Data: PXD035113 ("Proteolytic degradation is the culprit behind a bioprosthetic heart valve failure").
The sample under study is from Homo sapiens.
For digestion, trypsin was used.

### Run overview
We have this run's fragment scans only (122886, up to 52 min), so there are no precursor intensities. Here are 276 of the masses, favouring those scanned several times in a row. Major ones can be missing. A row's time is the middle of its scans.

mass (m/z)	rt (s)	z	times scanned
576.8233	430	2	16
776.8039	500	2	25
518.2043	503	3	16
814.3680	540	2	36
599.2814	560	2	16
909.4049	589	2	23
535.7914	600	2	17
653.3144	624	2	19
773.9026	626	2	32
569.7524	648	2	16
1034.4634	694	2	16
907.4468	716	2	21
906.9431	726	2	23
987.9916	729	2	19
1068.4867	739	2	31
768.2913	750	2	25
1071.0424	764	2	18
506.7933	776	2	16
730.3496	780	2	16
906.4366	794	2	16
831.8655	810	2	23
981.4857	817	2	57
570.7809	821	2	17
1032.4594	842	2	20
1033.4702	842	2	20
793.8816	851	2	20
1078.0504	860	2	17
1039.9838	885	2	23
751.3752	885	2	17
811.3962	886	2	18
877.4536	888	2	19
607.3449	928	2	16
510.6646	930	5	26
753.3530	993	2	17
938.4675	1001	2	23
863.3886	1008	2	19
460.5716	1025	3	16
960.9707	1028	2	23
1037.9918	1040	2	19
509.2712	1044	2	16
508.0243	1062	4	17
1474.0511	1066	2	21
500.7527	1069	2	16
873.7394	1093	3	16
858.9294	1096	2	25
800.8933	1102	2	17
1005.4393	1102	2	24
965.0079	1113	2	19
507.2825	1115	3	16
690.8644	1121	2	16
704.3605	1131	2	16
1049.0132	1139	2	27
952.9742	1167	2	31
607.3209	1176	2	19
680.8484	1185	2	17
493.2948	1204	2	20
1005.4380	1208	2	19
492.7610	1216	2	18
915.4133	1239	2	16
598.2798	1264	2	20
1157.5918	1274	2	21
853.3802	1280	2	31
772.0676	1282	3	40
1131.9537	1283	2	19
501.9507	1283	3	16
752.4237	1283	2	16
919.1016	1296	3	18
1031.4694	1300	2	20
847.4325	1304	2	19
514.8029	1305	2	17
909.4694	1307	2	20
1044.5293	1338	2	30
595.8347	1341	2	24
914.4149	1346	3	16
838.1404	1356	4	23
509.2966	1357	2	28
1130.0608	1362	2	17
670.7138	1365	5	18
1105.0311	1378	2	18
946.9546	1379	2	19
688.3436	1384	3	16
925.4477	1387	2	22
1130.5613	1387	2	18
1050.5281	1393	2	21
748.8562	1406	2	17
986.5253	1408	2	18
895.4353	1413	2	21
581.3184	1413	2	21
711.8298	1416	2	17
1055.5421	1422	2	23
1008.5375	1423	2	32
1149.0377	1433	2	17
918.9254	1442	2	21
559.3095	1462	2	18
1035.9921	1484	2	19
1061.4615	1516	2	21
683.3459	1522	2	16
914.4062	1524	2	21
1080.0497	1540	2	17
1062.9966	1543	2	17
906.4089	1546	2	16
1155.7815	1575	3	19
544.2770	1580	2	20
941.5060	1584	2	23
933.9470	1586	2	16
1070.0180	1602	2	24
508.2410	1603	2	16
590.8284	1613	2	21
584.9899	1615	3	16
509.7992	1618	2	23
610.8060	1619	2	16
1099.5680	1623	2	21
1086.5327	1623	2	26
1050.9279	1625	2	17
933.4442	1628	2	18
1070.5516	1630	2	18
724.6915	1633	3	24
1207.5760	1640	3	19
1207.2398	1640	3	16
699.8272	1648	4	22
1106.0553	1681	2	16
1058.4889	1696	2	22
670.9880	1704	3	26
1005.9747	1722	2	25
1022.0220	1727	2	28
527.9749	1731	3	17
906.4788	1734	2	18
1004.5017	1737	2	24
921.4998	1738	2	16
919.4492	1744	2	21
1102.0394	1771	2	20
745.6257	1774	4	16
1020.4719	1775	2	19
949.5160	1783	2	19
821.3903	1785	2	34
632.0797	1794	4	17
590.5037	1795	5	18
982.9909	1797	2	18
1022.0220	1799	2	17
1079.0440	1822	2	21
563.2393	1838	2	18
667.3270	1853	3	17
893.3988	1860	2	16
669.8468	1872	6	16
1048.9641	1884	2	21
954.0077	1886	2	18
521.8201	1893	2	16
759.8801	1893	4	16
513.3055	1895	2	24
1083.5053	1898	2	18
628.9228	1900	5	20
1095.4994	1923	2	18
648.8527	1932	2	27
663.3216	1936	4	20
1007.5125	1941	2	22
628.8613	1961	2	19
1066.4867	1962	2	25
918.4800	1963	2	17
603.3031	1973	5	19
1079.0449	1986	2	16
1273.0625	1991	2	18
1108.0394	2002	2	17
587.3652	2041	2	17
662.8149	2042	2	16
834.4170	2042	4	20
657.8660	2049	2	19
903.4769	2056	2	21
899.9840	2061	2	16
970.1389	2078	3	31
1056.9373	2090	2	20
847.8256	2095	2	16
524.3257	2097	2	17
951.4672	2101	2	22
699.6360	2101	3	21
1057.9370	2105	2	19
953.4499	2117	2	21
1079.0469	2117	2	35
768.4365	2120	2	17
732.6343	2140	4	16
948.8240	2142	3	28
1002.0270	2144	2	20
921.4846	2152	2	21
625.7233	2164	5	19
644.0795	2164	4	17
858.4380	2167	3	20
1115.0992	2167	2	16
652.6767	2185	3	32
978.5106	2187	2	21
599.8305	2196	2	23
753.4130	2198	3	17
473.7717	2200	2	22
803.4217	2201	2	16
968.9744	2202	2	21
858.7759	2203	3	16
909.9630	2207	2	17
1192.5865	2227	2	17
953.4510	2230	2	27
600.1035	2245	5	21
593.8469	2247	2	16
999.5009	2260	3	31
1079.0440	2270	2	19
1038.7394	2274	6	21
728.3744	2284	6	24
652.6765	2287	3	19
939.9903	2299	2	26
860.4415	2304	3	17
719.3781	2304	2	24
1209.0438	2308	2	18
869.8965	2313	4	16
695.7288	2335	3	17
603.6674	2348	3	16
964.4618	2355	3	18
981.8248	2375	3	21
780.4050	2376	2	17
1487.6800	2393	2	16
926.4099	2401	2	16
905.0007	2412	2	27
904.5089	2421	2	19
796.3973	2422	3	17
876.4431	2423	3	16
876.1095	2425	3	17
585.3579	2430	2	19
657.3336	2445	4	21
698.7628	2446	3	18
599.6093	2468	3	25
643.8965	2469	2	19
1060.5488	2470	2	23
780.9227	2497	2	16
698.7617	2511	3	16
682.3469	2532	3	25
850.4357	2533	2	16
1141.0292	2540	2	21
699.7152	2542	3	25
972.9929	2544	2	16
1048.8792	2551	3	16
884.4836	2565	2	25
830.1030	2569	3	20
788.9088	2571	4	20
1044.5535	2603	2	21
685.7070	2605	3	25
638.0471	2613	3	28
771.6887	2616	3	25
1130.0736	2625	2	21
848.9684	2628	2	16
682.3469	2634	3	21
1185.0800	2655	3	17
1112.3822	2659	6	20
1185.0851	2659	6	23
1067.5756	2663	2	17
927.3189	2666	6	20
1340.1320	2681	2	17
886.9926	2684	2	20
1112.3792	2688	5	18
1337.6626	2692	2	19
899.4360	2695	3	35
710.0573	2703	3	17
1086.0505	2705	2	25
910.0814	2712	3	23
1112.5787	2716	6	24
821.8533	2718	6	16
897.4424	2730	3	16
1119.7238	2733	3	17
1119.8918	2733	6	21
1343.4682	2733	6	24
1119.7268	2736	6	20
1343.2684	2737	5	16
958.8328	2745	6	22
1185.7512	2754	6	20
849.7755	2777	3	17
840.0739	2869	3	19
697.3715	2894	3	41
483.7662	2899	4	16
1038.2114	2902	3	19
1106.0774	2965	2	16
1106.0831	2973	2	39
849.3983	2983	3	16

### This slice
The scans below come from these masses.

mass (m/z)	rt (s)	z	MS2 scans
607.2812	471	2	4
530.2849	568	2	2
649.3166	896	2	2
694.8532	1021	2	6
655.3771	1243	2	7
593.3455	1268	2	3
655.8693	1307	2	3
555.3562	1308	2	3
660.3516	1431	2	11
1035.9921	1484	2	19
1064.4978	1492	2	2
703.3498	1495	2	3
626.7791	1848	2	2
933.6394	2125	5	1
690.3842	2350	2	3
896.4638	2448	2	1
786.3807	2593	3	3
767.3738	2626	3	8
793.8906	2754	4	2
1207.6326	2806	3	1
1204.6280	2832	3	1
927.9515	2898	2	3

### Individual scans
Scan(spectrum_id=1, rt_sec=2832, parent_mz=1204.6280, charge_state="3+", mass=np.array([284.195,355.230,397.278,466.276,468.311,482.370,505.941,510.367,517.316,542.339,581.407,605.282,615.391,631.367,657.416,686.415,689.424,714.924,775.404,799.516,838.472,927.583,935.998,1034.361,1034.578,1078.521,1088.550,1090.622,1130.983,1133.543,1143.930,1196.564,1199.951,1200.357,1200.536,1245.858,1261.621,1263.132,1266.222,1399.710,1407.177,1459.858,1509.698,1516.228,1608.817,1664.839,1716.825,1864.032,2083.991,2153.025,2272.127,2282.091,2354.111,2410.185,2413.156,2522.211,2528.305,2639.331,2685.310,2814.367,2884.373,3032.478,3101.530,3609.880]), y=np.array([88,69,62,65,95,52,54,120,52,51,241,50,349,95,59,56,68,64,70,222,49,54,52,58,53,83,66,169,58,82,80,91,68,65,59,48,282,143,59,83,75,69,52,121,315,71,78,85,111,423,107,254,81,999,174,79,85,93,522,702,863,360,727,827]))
Possible peptides: {"ALVLIAFAQYLQQC[Trioxidation]PFEDHVKLVNEVTEFAK": "speculative"}
Peaks accounted for:
284.20	b3
397.28	b4
482.37	a5
510.37	b5
581.41	b6
799.52	b8
927.58	b9
1090.62	b10
1196.56	y20-NH3^2
1261.62	y21^2
1407.18	y23^2
1459.86	b13
1516.23	y25^2
1664.84	y28^2
2153.03	y18
2522.21	y21
2685.31	y22
2884.37	y24
3101.53	b27-NH3

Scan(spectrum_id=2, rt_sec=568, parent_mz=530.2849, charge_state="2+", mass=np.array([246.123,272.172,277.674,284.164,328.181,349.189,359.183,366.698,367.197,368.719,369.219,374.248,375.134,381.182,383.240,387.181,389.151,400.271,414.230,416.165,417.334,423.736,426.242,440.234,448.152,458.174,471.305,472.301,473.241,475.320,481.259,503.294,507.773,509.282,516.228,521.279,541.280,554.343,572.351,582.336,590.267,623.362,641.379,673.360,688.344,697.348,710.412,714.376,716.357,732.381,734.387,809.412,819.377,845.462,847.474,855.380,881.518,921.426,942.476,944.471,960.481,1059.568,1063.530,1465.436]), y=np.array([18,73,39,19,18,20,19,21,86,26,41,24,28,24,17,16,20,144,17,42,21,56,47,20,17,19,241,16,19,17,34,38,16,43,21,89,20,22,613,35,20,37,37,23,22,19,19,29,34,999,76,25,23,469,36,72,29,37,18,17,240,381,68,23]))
Possible peptides: {"VDIC[Carbamidomethyl]TAKPR": "firm"}
Peaks accounted for:
272.17	y2
277.67	y5-H2O^2
328.18	b3
366.70	y6^2
383.24	y3-NH3
389.15	int. DIC[Carbamidomethyl]
400.27	y3
414.23	y7-H2O^2
471.31	y4
521.28	precursor-H2O^2
554.34	y5-H2O
572.35	y5
714.38	y6-H2O
732.38	y6
845.46	y7
942.48	y8-H2O
960.48	y8
1059.57	precursor

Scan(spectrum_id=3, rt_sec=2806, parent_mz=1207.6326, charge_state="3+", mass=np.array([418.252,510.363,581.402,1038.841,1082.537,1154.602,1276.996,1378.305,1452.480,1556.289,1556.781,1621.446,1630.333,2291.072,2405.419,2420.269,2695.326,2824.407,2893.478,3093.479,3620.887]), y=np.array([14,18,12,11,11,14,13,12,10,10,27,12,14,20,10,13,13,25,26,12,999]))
Possible peptides: {"ALVLIAFAQYLQQC[Carbamidomethyl]PFEDHVKLVNEVTEFAK": "tentative"}
Peaks accounted for:
510.36	b5
581.40	b6
1556.29	y26^2
1556.78	y26^2 isotope
3093.48	y26-H2O
3620.89	precursor

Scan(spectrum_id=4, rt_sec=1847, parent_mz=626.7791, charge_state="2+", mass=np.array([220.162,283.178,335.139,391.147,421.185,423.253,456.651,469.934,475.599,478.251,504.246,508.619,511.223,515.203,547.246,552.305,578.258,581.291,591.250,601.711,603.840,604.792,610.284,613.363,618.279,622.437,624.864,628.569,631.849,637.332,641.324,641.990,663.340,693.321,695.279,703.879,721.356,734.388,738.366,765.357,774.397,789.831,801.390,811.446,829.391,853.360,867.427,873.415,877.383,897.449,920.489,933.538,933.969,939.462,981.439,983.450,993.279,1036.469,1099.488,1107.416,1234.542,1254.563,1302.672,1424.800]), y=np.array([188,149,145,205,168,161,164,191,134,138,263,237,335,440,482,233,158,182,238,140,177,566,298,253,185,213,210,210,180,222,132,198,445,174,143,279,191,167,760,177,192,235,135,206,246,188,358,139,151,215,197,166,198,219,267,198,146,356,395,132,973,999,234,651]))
Possible peptides: {"PGC[Carbamidomethyl]AEPWNHGK": "tentative"}
Peaks accounted for:
578.26	y10^2
618.28	precursor-NH3^2
641.32	y5
721.36	y6-NH3
738.37	y6
867.43	y7

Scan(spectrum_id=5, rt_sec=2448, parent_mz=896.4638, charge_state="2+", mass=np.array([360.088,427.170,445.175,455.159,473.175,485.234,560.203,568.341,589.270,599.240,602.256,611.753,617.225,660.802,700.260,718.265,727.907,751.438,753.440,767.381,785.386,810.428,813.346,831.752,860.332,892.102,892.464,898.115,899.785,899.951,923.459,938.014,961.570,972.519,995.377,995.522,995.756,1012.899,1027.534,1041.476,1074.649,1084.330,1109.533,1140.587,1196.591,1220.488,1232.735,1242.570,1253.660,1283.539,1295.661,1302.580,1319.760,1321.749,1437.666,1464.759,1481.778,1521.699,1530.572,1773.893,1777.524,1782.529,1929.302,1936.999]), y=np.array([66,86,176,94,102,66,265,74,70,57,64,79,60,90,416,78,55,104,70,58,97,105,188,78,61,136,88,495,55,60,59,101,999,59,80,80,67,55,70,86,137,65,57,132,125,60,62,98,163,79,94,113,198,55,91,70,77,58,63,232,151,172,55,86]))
Possible peptides: {"C[Pyro-carbamidomethyl]ESISGTLPISYQLLK": "tentative"}
Peaks accounted for:
360.09	b3
445.18	a4
455.16	b4-H2O
473.18	b4
560.20	b5
617.23	b6
700.26	b7-H2O
718.27	b7
751.44	y6
813.35	b8-H2O
961.57	y8
1041.48	b10
1074.65	y9
1232.74	y11
1319.76	y12

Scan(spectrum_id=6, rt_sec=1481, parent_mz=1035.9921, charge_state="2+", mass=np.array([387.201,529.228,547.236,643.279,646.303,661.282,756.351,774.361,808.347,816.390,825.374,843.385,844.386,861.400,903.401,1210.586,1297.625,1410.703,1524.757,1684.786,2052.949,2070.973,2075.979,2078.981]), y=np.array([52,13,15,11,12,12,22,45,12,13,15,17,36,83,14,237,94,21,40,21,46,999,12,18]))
Possible peptides: {"SEGSSVNLSPPLEQC[Carbamidomethyl]VPDR": "good"}
Peaks accounted for:
387.20	y3
529.23	b6-H2O
547.24	b6
643.28	b7-H2O
646.30	y5
661.28	b7
756.35	b8-H2O
774.36	b8
843.39	b9-H2O
861.40	b9
903.40	y7
1210.59	y10
1297.63	b13
1410.70	y12
1524.76	y13
1684.79	b16
2070.97	precursor

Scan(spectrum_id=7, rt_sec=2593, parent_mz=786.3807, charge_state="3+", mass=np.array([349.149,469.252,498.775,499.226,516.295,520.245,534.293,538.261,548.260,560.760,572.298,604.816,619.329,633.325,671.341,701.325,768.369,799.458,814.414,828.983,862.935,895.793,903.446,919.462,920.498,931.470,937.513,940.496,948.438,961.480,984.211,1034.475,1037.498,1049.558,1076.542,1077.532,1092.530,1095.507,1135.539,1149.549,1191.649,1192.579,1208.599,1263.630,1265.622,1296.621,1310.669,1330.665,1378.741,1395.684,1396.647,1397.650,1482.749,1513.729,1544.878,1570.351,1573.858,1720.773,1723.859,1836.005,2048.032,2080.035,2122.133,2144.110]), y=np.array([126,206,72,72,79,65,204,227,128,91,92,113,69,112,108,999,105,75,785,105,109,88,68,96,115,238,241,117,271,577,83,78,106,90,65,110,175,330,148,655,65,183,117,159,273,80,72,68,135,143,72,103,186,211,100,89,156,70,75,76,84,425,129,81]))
Possible peptides: {"NYAEAK[Carbamidomethyl]DVFLGMFLYEYAR": "speculative", "NYAEAKD[Carbamidomethyl]VFLGMFLYEYAR": "speculative", "NYAE[Carbamidomethyl]AKDVFLGMFLYEYAR": "speculative"}
The fragments leave the site open.
Fragments explained for the first candidate:
349.15	b3
520.25	y4-H2O
538.26	y4
548.26	b9^2
701.33	y5
814.41	y6
931.47	y15-H2O^2
948.44	b8
961.48	y7
1092.53	y8
1095.51	b9
1149.55	y9
1208.60	b10
1265.62	b11
1396.65	b12
1397.65	b12 isotope
2080.04	y17

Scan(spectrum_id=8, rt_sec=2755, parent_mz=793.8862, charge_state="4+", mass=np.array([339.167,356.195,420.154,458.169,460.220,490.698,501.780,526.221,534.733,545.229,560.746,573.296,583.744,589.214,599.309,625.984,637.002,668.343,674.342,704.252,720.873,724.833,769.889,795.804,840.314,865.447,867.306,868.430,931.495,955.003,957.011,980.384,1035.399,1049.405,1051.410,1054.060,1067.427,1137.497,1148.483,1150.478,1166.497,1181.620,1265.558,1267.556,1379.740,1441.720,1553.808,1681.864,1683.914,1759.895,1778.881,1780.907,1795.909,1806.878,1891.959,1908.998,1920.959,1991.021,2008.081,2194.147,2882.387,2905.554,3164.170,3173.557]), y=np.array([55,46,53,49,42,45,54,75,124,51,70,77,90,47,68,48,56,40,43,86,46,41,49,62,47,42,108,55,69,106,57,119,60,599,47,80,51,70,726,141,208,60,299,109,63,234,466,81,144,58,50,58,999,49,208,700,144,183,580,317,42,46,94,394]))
Possible peptides: no reliable match

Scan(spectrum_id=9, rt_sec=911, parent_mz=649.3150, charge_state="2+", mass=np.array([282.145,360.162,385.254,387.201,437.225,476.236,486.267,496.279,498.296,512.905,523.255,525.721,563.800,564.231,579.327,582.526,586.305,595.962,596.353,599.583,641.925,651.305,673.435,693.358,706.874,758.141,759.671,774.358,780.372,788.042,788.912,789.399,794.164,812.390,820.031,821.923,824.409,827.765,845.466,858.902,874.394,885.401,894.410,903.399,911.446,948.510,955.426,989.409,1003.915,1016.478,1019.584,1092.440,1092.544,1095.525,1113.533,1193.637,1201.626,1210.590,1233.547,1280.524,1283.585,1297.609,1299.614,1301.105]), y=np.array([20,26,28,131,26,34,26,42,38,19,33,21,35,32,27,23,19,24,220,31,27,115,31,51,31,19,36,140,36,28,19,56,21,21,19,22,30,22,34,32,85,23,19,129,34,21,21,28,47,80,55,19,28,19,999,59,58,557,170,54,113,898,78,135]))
Relative to scan 6, the neutral mass is about 773.35 Da lighter. The peaks in common include scan 6's y3, y7 and y10.
Possible peptides: {"SPPLEQC[Carbamidomethyl]VPDR": "firm"}
Peaks accounted for:
282.15	b3
387.20	y3
486.27	y4
774.36	y6
894.41	b8-NH3
903.40	y7
1016.48	y8
1095.53	y9-H2O
1113.53	y9
1210.59	y10

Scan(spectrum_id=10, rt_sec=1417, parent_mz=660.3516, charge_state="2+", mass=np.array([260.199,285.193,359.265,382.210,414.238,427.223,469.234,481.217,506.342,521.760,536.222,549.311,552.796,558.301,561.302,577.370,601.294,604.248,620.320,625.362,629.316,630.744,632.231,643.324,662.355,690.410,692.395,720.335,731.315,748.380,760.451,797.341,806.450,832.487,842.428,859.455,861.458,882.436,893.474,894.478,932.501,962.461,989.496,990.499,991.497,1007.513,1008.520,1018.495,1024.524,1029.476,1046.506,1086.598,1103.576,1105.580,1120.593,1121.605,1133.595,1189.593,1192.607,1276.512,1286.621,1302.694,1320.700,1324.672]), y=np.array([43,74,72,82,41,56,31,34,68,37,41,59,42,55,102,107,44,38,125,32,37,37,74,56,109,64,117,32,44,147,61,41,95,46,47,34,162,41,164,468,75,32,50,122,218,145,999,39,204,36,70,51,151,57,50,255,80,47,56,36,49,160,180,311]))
Possible peptides: {"AGALNSNDAFVLK": "firm"}
Peaks accounted for:
260.20	y2
359.27	y3
427.22	b5
506.34	y4
577.37	y5
692.40	y6
797.34	b9-NH3
806.45	y7
893.47	y8
989.50	y9-H2O
990.50	y9-NH3
1007.51	y9
1103.58	y10-NH3
1120.59	y10

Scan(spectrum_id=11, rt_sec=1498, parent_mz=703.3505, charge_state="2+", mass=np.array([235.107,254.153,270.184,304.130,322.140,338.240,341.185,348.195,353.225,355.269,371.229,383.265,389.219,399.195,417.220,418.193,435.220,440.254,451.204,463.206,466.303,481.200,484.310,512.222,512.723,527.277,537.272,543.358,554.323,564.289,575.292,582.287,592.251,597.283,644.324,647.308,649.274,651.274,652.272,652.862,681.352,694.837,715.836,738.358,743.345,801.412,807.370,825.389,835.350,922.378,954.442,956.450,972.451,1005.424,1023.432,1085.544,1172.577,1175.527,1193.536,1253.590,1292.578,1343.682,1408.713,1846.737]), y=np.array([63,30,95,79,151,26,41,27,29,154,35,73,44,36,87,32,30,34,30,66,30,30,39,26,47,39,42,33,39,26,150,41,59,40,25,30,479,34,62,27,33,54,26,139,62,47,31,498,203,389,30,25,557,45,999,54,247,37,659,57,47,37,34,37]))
Possible peptides: {"LVGITSWGEGC[Carbamidomethyl]AR": "firm"}
Peaks accounted for:
270.18	b3
355.27	a4
371.23	int. VGIT
383.27	b4
463.21	y4
466.30	b5-H2O
484.31	b5
512.22	y9^2
592.25	y5
597.28	y11^2
649.27	y6
694.84	precursor-NH3^2
835.35	y7
922.38	y8
1005.42	y9-H2O
1023.43	y9
1175.53	y11-H2O
1193.54	y11

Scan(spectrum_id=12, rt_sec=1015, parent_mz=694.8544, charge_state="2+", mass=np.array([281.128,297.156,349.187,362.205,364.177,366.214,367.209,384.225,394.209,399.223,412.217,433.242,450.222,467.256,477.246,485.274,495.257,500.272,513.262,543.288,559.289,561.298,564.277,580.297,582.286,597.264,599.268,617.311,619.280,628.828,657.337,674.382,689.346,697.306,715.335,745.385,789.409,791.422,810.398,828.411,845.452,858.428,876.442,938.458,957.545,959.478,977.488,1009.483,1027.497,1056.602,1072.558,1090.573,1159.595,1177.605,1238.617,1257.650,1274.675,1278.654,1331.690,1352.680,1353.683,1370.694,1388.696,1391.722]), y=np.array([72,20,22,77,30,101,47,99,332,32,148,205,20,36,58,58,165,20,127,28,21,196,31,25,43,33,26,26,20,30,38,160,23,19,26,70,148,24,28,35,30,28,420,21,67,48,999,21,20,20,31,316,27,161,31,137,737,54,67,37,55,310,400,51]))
Possible peptides: {"GGPSLTSDLQAQSK": "firm"}
Peaks accounted for:
281.13	b4-H2O
362.21	y3
384.23	a5
394.21	b5-H2O
399.22	int. PSLT
412.22	b5
433.24	y4
485.27	a6
495.26	b6-H2O
513.26	b6
543.29	y5-H2O
561.30	y5
580.30	y11-H2O^2
582.29	b7-H2O
628.83	y12-H2O^2
657.34	y13-H2O^2
674.38	y6
697.31	b8-H2O
715.34	b8
789.41	y7
810.40	b9-H2O
828.41	b9
858.43	y8-H2O
876.44	y8
938.46	b10-H2O
959.48	y9-H2O
977.49	y9
1009.48	b11-H2O
1027.50	b11
1072.56	y10-H2O
1090.57	y10
1159.60	y11-H2O
1177.61	y11
1257.65	y12-NH3
1274.68	y12
1331.69	y13
1388.70	precursor

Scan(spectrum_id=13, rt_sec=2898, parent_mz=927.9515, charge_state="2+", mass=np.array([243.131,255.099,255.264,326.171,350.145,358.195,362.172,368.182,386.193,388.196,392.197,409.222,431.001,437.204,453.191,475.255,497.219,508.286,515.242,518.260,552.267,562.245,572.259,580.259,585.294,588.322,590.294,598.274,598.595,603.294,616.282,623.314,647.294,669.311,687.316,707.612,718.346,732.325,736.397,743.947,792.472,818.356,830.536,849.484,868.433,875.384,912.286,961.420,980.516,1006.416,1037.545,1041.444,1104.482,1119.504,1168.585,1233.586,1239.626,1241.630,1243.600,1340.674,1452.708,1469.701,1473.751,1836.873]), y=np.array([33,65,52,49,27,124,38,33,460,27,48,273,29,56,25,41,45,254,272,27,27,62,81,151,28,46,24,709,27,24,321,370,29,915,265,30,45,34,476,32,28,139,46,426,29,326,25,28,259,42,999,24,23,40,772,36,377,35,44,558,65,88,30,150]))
Possible peptides: {"[Acetyl]-TELETAMGMIIDVFSR": "firm"}
Peaks accounted for:
255.10	b2-H2O
358.20	a3
362.17	int. DVF
368.18	b3-H2O
386.19	b3
392.20	y3-NH3
409.22	y3
475.26	int. IDVF
497.22	b4-H2O
508.29	y4
515.24	b4
598.27	b5-H2O
616.28	b5
623.31	y5
669.31	b6-H2O
687.32	b6
736.40	y6
818.36	b7
849.48	y7
875.38	b8
980.52	y8
1006.42	b9
1037.55	y9
1119.50	b10
1168.59	y10
1239.63	y11
1340.67	y12
1452.71	y13-NH3
1469.70	y13

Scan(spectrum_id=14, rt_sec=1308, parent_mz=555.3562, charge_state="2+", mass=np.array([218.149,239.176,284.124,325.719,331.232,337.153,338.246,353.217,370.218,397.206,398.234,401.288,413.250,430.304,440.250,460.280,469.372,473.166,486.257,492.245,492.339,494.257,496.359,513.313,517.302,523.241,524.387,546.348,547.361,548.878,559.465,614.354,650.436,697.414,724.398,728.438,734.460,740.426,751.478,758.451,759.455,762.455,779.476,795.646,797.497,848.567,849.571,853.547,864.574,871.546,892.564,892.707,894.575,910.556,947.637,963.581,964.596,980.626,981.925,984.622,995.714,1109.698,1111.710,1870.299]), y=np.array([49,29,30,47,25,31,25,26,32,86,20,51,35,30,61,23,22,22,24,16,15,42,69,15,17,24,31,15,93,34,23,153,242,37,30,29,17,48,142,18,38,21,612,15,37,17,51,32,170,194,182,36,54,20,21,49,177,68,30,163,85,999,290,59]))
Possible peptides: {"DIRALIPLAK": "good"}
Peaks accounted for:
218.15	y2
331.23	y3
546.35	precursor-H2O^2
751.48	a7
762.46	b7-NH3
779.48	b7
864.57	y8-NH3
892.56	b8
963.58	b9
1109.70	precursor

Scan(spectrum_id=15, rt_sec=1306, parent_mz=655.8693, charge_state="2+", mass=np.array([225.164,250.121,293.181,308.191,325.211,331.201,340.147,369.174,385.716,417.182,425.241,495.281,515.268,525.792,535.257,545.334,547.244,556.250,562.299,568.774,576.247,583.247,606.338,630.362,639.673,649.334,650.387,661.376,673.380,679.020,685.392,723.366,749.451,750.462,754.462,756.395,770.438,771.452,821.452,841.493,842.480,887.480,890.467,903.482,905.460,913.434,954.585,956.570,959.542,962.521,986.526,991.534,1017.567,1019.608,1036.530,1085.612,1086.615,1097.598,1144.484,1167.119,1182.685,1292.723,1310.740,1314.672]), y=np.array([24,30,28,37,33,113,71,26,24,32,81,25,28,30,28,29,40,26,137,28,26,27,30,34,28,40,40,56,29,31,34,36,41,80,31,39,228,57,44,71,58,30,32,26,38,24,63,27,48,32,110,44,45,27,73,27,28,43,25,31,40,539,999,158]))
Possible peptides: {"QN[Deamidated]LLAPQTLPSK": "fair"}
Peaks accounted for:
331.20	y3
340.15	b3-NH3
545.33	y5
673.38	y6
770.44	y7
841.49	y8
954.59	y9
962.52	b9-H2O
1182.69	y11
1310.74	precursor

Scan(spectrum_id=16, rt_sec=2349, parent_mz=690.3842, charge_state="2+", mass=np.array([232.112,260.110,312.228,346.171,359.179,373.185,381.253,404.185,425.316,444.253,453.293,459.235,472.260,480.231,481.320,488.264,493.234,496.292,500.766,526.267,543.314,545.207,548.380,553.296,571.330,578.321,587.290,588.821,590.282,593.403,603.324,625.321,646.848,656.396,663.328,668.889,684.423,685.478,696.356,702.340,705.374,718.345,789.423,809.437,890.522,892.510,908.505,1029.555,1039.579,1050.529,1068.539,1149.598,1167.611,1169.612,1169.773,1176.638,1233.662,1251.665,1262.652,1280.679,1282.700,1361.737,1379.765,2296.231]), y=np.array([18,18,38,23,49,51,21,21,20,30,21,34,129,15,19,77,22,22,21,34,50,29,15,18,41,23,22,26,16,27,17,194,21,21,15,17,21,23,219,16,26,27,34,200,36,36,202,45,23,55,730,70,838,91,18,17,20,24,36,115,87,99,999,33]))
Possible peptides: {"VLVC[Carbamidomethyl]VLAHHFGK": "firm"}
Peaks accounted for:
312.23	b3
472.26	b4
488.26	y4
493.23	int. AHHF
526.27	y9-NH3^2
571.33	b5
588.82	b10^2
625.32	y5
684.42	b6
696.36	y6
809.44	y7
892.51	b8
908.51	y8
1029.56	b9
1068.54	y9
1167.61	y10
1176.64	b10
1233.66	b11
1280.68	y11
1379.77	precursor

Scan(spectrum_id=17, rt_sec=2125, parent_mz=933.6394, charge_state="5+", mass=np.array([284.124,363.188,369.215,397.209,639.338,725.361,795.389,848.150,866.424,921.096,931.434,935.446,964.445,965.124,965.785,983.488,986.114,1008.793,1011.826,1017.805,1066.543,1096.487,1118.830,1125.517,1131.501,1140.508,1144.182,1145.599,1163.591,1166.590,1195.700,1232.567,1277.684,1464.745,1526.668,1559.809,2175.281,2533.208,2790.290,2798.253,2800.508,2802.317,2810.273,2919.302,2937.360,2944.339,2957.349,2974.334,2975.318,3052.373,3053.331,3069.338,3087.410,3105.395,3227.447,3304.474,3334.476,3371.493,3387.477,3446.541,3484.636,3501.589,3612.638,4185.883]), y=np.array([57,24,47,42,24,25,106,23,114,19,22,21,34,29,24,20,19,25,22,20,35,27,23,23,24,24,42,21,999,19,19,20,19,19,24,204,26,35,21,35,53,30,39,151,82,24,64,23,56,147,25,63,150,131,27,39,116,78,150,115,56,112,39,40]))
Possible peptides: {"LK[Hex]EC[Carbamidomethyl]C[Carbamidomethyl]EKPLLEKSHC[Carbamidomethyl]IAEVENDEMPADLPSLAADFVESK": "speculative", "LKEC[Carbamidomethyl]C[Carbamidomethyl]EKPLLEK[Hex]SHC[Carbamidomethyl]IAEVENDEMPADLPSLAADFVESK": "speculative", "LKEC[Carbamidomethyl]C[Carbamidomethyl]EK[Hex]PLLEKSHC[Carbamidomethyl]IAEVENDEMPADLPSLAADFVESK": "speculative"}
The fragments leave the site open.
Fragments explained for the first candidate:
284.12	int. PAD
363.19	y3
369.22	int. PSLA
397.21	int. PADL
795.39	y7
866.42	y8
1066.54	y10
1163.59	y11
1559.81	y15
2974.33	b23
2975.32	b23 isotope
3105.40	b24
3371.49	b27-NH3
3501.59	b28
4185.88	b35-NH3

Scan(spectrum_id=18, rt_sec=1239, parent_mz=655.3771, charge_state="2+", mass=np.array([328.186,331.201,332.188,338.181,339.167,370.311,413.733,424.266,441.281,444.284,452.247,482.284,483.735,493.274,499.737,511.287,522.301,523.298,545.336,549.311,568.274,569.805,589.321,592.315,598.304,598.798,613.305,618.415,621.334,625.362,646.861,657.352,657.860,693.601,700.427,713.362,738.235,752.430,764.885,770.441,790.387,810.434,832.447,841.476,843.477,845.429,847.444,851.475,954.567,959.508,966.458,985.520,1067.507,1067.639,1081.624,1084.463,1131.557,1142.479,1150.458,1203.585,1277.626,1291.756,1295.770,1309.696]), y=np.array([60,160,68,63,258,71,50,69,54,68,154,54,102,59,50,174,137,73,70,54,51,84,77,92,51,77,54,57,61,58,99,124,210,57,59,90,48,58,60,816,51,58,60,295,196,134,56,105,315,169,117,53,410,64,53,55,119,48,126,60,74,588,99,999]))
Possible peptides: {"QNLLAPQTLPSK": "firm"}
Peaks accounted for:
328.19	y6-H2O^2
331.20	y3
338.18	b3-H2O
339.17	b3-NH3
444.28	y4
452.25	b4-NH3
522.30	b5-H2O
523.30	b5-NH3
545.34	y5
646.86	precursor-NH3^2
752.43	y7-H2O
770.44	y7
841.48	y8
954.57	y9
1067.64	y10

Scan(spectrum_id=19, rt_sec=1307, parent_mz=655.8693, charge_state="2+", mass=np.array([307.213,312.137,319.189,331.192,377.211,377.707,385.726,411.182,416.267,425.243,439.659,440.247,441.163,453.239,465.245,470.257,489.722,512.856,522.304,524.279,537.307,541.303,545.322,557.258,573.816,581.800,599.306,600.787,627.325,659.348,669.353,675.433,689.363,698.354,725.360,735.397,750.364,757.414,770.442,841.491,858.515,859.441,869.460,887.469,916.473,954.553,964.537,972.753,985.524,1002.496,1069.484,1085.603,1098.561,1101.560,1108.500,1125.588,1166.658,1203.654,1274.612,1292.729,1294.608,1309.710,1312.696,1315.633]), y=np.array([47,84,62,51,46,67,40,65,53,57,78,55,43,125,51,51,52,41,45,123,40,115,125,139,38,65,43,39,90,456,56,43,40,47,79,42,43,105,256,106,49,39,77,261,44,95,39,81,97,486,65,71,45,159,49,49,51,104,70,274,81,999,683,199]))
Possible peptides: unidentified

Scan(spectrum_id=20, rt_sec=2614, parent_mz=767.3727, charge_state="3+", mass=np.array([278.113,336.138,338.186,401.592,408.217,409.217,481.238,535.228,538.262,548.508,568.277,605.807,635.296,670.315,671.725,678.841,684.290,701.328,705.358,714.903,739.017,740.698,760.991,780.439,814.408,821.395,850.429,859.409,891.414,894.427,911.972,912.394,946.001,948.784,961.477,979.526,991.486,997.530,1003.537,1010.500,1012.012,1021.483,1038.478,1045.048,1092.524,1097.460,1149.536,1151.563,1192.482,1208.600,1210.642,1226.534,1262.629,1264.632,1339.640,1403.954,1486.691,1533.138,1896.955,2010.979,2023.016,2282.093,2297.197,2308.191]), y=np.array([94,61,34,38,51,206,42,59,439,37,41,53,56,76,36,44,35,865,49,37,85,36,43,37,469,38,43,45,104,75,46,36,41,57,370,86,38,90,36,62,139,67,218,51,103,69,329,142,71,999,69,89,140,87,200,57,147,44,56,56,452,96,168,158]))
Possible peptides: {"NYAEAKDVFLGMFLYEYAR": "firm"}
Peaks accounted for:
278.11	b2
336.14	int. GMF
409.22	y3
481.24	y7^2
538.26	y4
670.32	b12^2
684.29	y5-NH3
701.33	y5
705.36	y11^2
814.41	y6
891.41	b8
911.97	y15^2
961.48	y7
1010.50	a9
1012.01	y17^2
1038.48	b9
1092.52	y8
1149.54	y9
1151.56	b10
1208.60	b11
1262.63	y10
1339.64	b12
1486.69	b13
2023.02	y17

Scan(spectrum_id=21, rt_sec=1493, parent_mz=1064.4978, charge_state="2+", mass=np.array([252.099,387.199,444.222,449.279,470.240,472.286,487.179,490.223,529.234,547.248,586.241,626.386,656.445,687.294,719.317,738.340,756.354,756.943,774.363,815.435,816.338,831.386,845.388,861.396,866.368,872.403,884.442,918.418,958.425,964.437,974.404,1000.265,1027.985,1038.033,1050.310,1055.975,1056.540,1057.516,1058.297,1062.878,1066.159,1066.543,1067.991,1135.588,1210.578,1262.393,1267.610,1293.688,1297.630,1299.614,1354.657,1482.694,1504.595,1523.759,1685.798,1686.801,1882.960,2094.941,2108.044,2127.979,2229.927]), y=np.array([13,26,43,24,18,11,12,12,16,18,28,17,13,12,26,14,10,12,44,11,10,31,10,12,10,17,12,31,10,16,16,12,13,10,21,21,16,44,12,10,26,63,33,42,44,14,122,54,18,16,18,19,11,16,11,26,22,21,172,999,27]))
Possible peptides: unassigned

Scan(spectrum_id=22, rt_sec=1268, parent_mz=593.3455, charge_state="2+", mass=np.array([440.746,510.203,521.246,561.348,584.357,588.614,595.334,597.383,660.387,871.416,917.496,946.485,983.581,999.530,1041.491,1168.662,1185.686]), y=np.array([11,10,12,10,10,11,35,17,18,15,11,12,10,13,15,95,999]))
Possible peptides: {"RQIQVSWLR": "tentative"}
Peaks accounted for:
440.75	b7-H2O^2
660.39	y5
1185.69	precursor

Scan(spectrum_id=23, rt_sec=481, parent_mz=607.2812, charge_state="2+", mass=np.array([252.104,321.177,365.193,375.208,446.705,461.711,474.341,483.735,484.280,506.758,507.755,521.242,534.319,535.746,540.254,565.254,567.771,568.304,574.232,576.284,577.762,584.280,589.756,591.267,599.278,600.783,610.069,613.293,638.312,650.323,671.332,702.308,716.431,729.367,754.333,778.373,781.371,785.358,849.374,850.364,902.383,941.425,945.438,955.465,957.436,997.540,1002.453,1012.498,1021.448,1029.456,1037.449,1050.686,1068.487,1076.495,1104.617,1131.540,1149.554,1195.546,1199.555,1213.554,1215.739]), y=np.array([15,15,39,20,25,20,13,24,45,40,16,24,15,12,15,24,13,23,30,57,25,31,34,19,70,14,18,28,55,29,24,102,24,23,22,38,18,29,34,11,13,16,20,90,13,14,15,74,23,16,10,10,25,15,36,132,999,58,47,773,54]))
Possible peptides: {"HGGLFHENM[Oxidation]R": "good"}
Peaks accounted for:
365.19	b4
446.71	b8^2
702.31	y5
778.37	b7
849.37	y6
945.44	y7-NH3
1002.45	y8-NH3
1012.50	y9-CH4SO
1021.45	b9-H2O
1076.50	y9
1213.55	precursor

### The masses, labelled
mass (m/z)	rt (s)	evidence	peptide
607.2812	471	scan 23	HGGLFHENM[Oxidation]R
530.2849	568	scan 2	VDIC[Carbamidomethyl]TAKPR
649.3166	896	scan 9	SPPLEQC[Carbamidomethyl]VPDR
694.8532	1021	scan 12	GGPSLTSDLQAQSK
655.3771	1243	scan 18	QNLLAPQTLPSK
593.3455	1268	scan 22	RQIQVSWLR (uncertain)
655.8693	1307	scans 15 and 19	QN[Deamidated]LLAPQTLPSK (uncertain)
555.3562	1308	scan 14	DIRALIPLAK
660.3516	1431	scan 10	AGALNSNDAFVLK
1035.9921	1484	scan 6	SEGSSVNLSPPLEQC[Carbamidomethyl]VPDR
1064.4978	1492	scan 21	unassigned
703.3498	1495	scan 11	LVGITSWGEGC[Carbamidomethyl]AR
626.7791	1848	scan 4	PGC[Carbamidomethyl]AEPWNHGK (only a guess)
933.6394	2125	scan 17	LK[Hex]EC[Carbamidomethyl]C[Carbamidomethyl]EKPLLEKSHC[Carbamidomethyl]IAEVENDEMPADLPSLAADFVESK (only a guess)
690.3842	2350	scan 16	VLVC[Carbamidomethyl]VLAHHFGK
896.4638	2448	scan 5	C[Pyro-carbamidomethyl]ESISGTLPISYQLLK (only a guess)
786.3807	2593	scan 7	NYAEAK[Carbamidomethyl]DVFLGMFLYEYAR (only a guess)
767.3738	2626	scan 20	NYAEAKDVFLGMFLYEYAR
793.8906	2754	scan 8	unassigned
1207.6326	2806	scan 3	ALVLIAFAQYLQQC[Carbamidomethyl]PFEDHVKLVNEVTEFAK (uncertain)
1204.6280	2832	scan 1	ALVLIAFAQYLQQC[Trioxidation]PFEDHVKLVNEVTEFAK (only a guess)
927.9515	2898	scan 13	[Acetyl]-TELETAMGMIIDVFSR